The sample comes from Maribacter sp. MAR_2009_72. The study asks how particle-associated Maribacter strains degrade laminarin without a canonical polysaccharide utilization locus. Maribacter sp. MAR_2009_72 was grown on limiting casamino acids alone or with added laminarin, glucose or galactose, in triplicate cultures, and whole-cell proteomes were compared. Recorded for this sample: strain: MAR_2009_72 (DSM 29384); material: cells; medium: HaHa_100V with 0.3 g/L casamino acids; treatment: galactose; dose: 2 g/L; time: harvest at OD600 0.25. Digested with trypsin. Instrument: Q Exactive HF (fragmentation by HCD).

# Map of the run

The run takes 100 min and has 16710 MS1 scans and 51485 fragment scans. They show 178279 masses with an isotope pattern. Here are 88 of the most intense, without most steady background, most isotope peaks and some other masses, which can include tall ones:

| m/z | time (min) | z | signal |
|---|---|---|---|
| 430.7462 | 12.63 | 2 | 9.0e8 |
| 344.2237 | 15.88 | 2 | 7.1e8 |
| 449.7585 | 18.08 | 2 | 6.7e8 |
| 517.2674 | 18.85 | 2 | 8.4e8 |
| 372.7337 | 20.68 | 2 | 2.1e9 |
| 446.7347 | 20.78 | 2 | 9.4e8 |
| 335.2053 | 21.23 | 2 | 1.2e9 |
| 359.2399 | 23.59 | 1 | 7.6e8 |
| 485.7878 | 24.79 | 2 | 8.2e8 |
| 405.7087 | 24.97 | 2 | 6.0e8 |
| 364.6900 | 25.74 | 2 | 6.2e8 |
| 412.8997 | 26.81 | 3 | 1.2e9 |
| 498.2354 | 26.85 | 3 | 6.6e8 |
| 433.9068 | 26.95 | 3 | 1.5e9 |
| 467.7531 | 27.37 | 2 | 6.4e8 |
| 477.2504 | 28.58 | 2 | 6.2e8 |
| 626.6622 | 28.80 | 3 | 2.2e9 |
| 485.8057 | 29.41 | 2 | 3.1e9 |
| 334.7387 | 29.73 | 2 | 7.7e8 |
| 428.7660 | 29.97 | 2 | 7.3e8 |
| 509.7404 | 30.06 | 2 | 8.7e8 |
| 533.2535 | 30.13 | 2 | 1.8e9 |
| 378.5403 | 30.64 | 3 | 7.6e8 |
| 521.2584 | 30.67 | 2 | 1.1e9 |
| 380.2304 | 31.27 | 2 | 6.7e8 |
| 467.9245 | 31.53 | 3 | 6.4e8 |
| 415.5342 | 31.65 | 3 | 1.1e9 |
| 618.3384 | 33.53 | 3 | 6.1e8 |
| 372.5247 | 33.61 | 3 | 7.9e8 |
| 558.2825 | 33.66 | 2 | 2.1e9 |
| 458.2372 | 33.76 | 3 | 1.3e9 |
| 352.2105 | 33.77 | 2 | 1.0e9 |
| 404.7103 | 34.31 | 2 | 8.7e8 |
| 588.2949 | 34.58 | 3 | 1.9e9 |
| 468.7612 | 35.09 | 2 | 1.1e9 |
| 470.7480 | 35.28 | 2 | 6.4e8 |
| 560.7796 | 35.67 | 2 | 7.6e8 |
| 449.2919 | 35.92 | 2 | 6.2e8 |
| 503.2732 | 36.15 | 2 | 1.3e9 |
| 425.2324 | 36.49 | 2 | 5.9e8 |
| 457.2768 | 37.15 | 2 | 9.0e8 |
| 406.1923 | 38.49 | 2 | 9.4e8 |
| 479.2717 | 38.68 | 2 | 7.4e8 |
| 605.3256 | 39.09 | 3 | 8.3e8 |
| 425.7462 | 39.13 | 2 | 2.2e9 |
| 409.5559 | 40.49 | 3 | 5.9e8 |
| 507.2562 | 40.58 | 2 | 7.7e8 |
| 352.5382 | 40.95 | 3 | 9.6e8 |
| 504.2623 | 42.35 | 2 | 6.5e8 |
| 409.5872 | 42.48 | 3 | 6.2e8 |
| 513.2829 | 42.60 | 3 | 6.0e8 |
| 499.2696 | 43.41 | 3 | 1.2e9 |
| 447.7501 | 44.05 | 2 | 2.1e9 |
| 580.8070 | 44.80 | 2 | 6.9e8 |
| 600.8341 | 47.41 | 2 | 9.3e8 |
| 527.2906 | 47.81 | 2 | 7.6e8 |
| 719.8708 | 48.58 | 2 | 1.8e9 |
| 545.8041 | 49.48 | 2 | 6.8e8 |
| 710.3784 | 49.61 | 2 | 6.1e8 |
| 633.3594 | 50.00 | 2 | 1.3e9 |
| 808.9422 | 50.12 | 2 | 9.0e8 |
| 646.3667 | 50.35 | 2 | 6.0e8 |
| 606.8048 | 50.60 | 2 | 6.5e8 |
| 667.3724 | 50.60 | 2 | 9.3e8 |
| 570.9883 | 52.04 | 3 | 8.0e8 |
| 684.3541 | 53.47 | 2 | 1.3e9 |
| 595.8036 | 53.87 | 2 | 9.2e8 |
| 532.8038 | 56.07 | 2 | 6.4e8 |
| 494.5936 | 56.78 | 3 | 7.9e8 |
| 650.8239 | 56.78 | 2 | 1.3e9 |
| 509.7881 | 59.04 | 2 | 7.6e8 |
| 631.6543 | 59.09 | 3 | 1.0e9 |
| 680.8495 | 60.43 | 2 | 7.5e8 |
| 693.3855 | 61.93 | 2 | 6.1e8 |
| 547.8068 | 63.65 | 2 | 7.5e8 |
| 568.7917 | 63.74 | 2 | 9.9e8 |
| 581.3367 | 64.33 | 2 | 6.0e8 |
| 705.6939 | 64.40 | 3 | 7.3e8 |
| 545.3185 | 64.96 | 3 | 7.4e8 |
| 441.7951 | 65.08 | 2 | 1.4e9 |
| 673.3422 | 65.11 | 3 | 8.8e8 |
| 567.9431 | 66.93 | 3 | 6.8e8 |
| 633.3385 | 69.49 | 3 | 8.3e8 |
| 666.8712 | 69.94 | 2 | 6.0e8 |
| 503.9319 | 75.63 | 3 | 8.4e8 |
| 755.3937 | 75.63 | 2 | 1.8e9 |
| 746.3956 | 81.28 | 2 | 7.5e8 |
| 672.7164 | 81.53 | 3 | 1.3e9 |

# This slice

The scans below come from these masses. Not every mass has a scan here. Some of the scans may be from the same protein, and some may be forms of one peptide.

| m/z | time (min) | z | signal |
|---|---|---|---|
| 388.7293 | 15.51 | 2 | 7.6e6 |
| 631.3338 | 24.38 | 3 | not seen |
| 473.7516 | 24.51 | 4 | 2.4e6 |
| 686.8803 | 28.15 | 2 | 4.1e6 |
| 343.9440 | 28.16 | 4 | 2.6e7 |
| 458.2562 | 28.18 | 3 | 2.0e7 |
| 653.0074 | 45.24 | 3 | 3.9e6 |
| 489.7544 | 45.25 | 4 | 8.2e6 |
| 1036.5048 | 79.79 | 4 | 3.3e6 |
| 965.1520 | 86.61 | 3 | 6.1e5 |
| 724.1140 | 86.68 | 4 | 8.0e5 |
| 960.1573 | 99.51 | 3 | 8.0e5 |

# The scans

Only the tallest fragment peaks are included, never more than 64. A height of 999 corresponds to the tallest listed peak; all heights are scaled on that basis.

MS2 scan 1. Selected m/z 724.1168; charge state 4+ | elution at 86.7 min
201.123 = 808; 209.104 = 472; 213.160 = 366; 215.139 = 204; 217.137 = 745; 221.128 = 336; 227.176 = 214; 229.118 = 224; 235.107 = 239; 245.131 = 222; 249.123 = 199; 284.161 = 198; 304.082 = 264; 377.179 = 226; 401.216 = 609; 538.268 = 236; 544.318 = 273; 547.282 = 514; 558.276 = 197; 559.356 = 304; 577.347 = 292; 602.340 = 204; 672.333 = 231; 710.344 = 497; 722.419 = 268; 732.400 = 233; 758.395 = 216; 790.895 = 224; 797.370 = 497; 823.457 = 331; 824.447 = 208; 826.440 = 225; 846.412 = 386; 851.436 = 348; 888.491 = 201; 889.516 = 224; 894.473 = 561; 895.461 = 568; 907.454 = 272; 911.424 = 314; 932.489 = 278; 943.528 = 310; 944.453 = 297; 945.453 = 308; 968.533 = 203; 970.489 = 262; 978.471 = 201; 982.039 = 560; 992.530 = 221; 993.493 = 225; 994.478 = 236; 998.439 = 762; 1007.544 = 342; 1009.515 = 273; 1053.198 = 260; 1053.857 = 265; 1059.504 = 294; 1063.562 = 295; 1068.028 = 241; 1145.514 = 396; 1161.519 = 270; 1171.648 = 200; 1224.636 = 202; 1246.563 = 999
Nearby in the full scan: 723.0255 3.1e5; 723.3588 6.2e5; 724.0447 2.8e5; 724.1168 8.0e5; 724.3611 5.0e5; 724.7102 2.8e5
Proposed peptide: TGLTFDALSAVETAADM[+15.9949]TLGFLLHPER selected as M+1
Conf.: uncertain
Peak labels: 401.216 (y3), 538.268 (y4), 758.395 (y13²⁺), 894.473 (y7-NH3), 968.533 (y8)

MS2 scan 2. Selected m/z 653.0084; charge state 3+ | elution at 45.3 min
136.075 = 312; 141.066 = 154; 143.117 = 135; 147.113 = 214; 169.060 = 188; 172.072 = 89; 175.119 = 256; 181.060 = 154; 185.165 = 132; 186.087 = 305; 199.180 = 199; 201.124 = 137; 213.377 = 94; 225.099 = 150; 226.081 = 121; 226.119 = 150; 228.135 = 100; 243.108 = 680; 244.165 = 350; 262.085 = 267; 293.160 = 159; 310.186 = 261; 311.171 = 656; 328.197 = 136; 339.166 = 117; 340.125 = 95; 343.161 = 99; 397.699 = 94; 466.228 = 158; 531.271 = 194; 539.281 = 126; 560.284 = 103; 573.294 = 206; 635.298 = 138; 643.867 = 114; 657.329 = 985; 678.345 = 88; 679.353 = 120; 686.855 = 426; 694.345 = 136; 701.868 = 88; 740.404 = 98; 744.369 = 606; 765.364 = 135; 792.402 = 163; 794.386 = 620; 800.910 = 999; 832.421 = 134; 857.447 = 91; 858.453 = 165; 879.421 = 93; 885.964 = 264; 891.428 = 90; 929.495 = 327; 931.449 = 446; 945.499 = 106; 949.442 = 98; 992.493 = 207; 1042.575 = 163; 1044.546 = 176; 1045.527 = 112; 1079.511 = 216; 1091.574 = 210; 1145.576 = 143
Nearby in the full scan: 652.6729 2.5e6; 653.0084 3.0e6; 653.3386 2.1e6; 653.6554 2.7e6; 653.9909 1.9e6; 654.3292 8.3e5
Proposed peptide: ANGILDNLTLHHPNEAAR selected as M+1
Conf.: secure
Peak labels: 169.060 (b2-NH3), 172.072 (int(NG)), 175.119 (y1), 186.087 (b2), 225.099 (b3-H2O), 226.081 (b3-NH3), 228.135 (int(NL)), 243.108 (b3), 339.166 (b4-NH3), 343.161 (int(LDN)), 397.699 (y7²⁺), 466.228 (y8²⁺), 560.284 (y5), 573.294 (y10²⁺), 657.329 (y6), 678.345 (y12-NH3²⁺), 686.855 (y12²⁺), 744.369 (y13²⁺), 792.402 (y14-NH3²⁺), 794.386 (y7), 800.910 (y14²⁺), 857.447 (y15²⁺), 885.964 (y16²⁺), 931.449 (y8), 1145.576 (y10)

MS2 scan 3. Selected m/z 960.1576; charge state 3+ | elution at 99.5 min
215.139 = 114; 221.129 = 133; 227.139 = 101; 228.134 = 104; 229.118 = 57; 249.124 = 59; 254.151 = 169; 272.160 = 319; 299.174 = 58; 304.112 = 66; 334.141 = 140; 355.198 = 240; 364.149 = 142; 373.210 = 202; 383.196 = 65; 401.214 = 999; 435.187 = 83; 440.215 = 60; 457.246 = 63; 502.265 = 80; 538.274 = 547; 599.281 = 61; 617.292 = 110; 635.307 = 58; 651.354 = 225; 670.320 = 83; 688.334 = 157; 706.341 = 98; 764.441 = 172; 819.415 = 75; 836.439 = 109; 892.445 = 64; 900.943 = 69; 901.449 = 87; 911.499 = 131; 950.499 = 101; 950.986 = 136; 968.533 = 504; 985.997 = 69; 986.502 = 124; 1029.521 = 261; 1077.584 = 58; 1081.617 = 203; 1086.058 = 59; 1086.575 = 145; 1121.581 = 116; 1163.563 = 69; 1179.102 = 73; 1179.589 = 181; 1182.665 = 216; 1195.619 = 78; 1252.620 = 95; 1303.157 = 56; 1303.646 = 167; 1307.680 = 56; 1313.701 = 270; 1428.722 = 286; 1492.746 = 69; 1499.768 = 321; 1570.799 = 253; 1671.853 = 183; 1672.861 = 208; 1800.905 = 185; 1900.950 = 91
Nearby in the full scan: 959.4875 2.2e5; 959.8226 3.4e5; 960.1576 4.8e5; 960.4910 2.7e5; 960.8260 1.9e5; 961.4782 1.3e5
Proposed peptide: TGLTFDALSAVETAADMTLGFLLHPER selected as M+2
Conf.: secure
Peak labels: 215.139 (int(LT)), 221.129 (int(TF-CO)), 229.118 (int(VE)), 249.124 (int(TF)), 254.151 (b3-H2O), 272.160 (b3), 334.141 (int(FDA)), 355.198 (b4-H2O), 364.149 (int(TFD)), 373.210 (b4), 383.196 (y3-H2O), 401.214 (y3), 435.187 (int(TFDA)), 502.265 (b5-H2O), 538.274 (y4), 617.292 (b6-H2O), 635.307 (b6), 651.354 (y5), 688.334 (b7-H2O), 706.341 (b7), 764.441 (y6), 819.415 (b8), 836.439 (y15²⁺), 892.445 (y16-NH3²⁺), 900.943 (y16²⁺), 901.449 (y16²⁺ isotope), 911.499 (y7), 950.499 (y17²⁺), 968.533 (y8), 985.997 (y18²⁺), 986.502 (y18²⁺ isotope), 1029.521 (y19²⁺), 1081.617 (y9), 1086.058 (y20²⁺), 1121.581 (y21²⁺), 1179.102 (y22²⁺), 1182.665 (y10), 1252.620 (y23²⁺), 1303.157 (y24²⁺), 1313.701 (y11), 1428.722 (y12), 1499.768 (y13), 1570.799 (y14), 1671.853 (y15), 1672.861 (y15 isotope), 1800.905 (y16)

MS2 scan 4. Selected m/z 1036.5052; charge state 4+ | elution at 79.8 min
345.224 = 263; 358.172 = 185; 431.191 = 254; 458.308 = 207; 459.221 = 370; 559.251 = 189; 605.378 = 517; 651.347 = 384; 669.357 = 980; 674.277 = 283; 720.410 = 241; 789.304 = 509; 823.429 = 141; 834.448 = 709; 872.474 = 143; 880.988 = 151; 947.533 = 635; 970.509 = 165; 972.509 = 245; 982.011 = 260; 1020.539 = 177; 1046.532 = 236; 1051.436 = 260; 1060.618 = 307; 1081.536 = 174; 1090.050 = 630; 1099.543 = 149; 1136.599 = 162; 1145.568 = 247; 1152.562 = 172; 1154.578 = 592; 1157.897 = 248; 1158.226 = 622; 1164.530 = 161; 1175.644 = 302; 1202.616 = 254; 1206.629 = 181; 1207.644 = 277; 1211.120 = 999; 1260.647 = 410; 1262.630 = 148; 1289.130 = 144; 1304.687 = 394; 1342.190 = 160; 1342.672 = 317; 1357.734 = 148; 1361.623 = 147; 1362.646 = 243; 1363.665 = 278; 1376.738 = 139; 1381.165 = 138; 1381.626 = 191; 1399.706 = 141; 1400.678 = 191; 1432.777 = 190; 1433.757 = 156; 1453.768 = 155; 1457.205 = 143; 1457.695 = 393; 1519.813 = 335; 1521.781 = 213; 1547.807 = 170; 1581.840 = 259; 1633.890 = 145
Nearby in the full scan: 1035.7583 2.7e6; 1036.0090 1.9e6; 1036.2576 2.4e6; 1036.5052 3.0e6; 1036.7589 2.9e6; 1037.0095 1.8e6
Proposed peptide: unidentified

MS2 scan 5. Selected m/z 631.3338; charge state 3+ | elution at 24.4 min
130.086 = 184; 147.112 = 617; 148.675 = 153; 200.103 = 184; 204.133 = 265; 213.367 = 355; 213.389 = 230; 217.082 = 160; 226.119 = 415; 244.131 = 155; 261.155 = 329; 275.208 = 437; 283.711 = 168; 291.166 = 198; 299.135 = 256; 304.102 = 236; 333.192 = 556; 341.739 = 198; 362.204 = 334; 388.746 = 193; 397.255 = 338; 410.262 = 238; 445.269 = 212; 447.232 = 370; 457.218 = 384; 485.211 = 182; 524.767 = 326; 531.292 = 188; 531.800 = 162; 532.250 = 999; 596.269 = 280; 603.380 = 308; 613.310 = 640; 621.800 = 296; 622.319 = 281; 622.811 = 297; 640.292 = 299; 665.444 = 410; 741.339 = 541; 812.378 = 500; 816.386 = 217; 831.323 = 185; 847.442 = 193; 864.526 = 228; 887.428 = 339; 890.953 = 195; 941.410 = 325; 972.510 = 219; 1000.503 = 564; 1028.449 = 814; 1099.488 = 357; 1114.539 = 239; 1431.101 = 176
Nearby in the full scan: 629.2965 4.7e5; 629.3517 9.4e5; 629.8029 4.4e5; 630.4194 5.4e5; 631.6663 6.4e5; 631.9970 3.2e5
Proposed peptide: KRVPLAQASEATYDASGK
Conf.: secure
Peak labels: 130.086 (y1-NH3), 147.112 (y1), 204.133 (y2), 291.166 (y3), 362.204 (y4), 388.746 (b7-NH3²⁺), 397.255 (b7²⁺), 531.800 (b10-H2O²⁺), 640.292 (y6), 665.444 (b6), 741.339 (y7), 812.378 (y8), 941.410 (y9), 1028.449 (y10), 1099.488 (y11)

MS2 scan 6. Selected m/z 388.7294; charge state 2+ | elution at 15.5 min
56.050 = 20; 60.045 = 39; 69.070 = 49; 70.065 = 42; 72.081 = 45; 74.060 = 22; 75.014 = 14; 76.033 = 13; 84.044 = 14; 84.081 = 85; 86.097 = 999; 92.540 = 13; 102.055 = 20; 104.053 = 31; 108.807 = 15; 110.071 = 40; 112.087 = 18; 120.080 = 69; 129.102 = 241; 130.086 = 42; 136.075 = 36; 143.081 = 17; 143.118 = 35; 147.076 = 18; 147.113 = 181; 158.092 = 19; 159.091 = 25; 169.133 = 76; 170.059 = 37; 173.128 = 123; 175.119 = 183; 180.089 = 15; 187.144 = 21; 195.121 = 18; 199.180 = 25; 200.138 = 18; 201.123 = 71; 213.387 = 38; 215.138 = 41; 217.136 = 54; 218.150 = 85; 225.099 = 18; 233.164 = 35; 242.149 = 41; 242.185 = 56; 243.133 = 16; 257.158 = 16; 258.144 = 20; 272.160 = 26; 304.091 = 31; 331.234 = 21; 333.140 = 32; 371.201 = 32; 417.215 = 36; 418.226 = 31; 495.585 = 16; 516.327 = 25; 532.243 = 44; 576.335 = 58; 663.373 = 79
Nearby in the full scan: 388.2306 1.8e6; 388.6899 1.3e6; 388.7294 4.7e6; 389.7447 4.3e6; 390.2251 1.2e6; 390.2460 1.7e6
Proposed peptide: ISSSAIAK
Conf.: favoured
Peak labels: 60.045 (imm. S), 84.081 (imm. K-NH3), 86.097 (imm. L/I), 129.102 (y1-H2O), 130.086 (y1-NH3), 147.113 (y1), 173.128 (a2), 200.138 (y2-H2O), 201.123 (b2), 218.150 (y2), 272.160 (int(SAI)), 331.234 (y3), 333.140 (int(SSSA)), 576.335 (y6), 663.373 (y7)

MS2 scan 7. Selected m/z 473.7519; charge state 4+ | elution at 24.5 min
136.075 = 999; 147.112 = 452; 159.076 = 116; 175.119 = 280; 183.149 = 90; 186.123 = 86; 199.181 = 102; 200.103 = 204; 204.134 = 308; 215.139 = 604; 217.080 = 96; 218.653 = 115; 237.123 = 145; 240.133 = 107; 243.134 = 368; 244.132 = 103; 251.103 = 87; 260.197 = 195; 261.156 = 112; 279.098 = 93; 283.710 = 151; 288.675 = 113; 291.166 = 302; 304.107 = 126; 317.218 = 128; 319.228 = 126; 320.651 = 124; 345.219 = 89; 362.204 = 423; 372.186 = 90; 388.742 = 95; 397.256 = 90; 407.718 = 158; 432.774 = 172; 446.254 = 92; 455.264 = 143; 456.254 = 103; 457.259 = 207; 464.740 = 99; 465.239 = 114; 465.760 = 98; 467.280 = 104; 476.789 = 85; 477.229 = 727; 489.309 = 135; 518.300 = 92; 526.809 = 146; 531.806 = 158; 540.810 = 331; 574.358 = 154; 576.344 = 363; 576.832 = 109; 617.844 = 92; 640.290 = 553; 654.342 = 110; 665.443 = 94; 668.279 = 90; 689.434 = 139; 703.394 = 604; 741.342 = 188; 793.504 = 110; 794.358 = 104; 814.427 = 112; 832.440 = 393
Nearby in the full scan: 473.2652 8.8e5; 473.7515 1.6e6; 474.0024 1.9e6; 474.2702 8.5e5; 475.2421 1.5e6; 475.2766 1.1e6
The same neutral mass as scan 5, at another charge and at about the same time. Recurring here: scan 5's b6, b7²⁺, y1, y2, y3, y4, y6 and y7.
Proposed peptide: KRVPLAQASEATYDASGK
Conf.: secure
Peak labels: 136.075 (imm. Y), 147.112 (y1), 159.076 (int(AS)), 186.123 (y2-H2O), 200.103 (int(AQ)), 204.134 (y2), 217.080 (int(SE)), 251.103 (int(YD-CO)), 279.098 (int(YD)), 291.166 (y3), 320.651 (y6²⁺), 362.204 (y4), 388.742 (b7-NH3²⁺), 397.256 (b7²⁺), 432.774 (b8²⁺), 467.280 (b9-H2O²⁺), 477.229 (y5), 531.806 (b10-H2O²⁺), 540.810 (b10²⁺), 617.844 (b12-H2O²⁺), 640.290 (y6), 665.443 (b6), 741.342 (y7), 793.504 (b7), 794.358 (y8-H2O)

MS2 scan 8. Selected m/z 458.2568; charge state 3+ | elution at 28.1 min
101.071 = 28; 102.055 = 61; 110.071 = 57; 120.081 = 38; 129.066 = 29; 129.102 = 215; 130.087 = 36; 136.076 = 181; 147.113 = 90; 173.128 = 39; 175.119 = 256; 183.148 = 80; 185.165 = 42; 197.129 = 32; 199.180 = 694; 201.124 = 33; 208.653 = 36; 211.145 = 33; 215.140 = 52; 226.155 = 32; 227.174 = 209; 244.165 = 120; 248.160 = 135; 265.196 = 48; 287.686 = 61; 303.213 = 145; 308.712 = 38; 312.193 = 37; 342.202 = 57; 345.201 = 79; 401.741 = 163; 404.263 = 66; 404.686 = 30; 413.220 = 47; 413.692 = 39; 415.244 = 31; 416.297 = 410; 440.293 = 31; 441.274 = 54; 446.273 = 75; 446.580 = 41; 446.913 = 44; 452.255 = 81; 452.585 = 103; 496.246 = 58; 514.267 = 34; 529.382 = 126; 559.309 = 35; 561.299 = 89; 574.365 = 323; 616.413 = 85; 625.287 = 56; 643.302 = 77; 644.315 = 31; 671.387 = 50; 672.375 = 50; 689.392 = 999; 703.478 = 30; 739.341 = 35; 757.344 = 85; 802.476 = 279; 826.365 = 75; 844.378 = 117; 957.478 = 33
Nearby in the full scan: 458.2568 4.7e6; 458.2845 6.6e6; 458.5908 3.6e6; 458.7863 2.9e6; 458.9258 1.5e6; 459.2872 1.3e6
Proposed peptide: ELRDENSLLKR
Conf.: secure
Peak labels: 102.055 (a1), 175.119 (y1), 208.653 (y3²⁺), 215.140 (a2), 265.196 (y4²⁺), 303.213 (y2), 308.712 (y5²⁺), 413.692 (b7-H2O²⁺), 415.244 (y10³⁺), 416.297 (y3), 452.255 (parent-H2O³⁺), 452.585 (parent-NH3³⁺), 496.246 (b4-H2O), 514.267 (b4), 529.382 (y4), 616.413 (y5), 625.287 (b5-H2O), 643.302 (b5), 739.341 (b6-H2O), 757.344 (b6), 826.365 (b7-H2O), 844.378 (b7), 957.478 (b8)
Probably mixed in: ILDGITRK (2+, m/z 458.29): 147.113 (y1), 227.174 (b2), 342.202 (b3), 404.263 (y3), 574.365 (y5), 689.392 (y6), 802.476 (y7)

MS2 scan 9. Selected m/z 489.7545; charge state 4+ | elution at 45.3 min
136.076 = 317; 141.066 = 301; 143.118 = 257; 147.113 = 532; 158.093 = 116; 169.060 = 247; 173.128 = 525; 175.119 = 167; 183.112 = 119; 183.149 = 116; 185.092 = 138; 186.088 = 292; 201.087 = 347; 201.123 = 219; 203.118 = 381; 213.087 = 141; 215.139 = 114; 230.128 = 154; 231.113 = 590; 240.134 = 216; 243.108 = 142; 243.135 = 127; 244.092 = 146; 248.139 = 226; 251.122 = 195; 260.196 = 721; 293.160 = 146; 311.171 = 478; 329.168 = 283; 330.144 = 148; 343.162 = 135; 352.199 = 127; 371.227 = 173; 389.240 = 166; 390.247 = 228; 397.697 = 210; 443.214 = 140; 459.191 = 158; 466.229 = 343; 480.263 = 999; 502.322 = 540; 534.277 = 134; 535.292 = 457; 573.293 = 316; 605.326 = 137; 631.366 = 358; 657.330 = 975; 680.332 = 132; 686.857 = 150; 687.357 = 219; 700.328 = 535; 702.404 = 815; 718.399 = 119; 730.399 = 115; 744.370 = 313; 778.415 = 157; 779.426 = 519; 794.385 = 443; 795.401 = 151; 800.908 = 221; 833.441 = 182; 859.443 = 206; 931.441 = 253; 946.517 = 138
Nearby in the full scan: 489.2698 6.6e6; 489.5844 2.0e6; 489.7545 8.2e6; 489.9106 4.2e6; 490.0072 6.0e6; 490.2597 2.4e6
Proposed peptide: ANGILDNLTLHHPNEAAR
Conf.: secure
Peak labels: 158.093 (a2), 169.060 (b2-NH3), 175.119 (y1), 186.088 (b2), 243.108 (b3), 329.168 (y6²⁺), 343.162 (int(LDN)), 352.199 (int(TLH)), 397.697 (y7²⁺), 466.229 (y8²⁺), 534.277 (y14³⁺), 573.293 (y10²⁺), 657.330 (y6), 680.332 (b7-H2O), 686.857 (y12²⁺), 687.357 (y12²⁺ isotope), 744.370 (y13²⁺), 794.385 (y7), 800.908 (y14²⁺), 931.441 (y8)

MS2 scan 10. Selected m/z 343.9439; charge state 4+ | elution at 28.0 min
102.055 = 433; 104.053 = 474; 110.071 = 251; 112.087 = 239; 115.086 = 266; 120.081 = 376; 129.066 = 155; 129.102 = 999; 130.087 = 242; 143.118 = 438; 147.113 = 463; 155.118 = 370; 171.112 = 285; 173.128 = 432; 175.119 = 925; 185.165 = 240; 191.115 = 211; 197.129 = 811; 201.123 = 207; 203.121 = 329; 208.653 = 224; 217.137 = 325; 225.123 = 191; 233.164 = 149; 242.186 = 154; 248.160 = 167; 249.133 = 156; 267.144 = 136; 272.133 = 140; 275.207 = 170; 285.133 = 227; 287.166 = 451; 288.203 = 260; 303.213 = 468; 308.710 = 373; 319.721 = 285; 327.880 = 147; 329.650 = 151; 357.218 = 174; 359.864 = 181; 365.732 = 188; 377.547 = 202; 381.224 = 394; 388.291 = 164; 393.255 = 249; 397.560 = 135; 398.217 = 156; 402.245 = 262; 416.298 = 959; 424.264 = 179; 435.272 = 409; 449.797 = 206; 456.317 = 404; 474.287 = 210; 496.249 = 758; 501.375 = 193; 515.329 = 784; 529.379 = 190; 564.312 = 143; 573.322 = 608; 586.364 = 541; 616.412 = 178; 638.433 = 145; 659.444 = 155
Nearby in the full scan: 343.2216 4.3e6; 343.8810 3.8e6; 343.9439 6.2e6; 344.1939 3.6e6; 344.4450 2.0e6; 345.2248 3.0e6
Same neutral mass as scan 8, in a different charge state and at about the same time. Recurring here: scan 8's y1, y2, y3, y3²⁺, y4, y5 and y5²⁺.
Proposed peptide: ELRDENSLLKR
Conf.: secure
Peak labels: 102.055 (a1), 112.087 (imm. R-NH3), 175.119 (y1), 191.115 (b3-H2O²⁺), 208.653 (y3²⁺), 225.123 (b2-H2O), 303.213 (y2), 308.710 (y5²⁺), 357.218 (y6-NH3²⁺), 365.732 (y6²⁺), 377.547 (y9³⁺), 381.224 (b3-H2O), 416.298 (y3), 496.249 (b4-H2O), 529.379 (y4), 616.412 (y5)

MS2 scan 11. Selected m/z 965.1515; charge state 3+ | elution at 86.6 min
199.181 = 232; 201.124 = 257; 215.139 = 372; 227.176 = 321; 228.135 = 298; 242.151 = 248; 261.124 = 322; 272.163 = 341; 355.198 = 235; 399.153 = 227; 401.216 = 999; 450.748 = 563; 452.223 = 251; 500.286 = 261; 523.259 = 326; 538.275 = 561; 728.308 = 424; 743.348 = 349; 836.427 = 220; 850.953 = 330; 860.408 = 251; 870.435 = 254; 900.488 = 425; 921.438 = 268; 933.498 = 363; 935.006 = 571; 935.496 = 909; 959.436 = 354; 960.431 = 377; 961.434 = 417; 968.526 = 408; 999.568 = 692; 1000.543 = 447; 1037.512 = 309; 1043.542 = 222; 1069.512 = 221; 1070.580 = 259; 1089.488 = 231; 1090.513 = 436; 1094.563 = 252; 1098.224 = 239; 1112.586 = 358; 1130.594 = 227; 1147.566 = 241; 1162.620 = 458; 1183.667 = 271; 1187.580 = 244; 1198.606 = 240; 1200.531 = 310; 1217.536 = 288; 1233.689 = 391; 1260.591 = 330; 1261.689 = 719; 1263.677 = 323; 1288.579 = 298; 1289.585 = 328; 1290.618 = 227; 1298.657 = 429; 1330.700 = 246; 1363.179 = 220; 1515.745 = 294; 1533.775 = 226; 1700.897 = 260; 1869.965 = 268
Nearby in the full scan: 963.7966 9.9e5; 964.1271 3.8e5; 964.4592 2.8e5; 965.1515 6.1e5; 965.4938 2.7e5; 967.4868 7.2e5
Proposed peptide: TGLTFDALSAVETAADM[+15.9949]TLGFLLHPER selected as M+1
Conf.: uncertain
Peak labels: 261.124 (y4-NH3²⁺), 272.163 (b3), 355.198 (b4-H2O), 401.216 (y3), 538.275 (y4), 968.526 (y8), 1037.512 (y19²⁺), 1187.580 (b12-H2O), 1515.745 (y13)

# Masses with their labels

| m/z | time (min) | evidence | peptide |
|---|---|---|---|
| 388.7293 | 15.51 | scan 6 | ISSSAIAK (uncertain) |
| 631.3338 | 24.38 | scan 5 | KRVPLAQASEATYDASGK |
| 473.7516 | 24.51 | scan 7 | KRVPLAQASEATYDASGK |
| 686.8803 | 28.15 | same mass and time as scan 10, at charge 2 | ELRDENSLLKR |
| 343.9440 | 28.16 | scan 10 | ELRDENSLLKR |
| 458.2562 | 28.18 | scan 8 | ELRDENSLLKR |
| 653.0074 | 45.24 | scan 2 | ANGILDNLTLHHPNEAAR selected as M+1 |
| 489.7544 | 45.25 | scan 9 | ANGILDNLTLHHPNEAAR |
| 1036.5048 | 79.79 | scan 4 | unknown |
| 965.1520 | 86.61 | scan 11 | TGLTFDALSAVETAADM[+15.9949]TLGFLLHPER selected as M+1 (uncertain) |
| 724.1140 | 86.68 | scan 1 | TGLTFDALSAVETAADM[+15.9949]TLGFLLHPER selected as M+1 (uncertain) |
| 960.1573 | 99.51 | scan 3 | TGLTFDALSAVETAADMTLGFLLHPER selected as M+2 |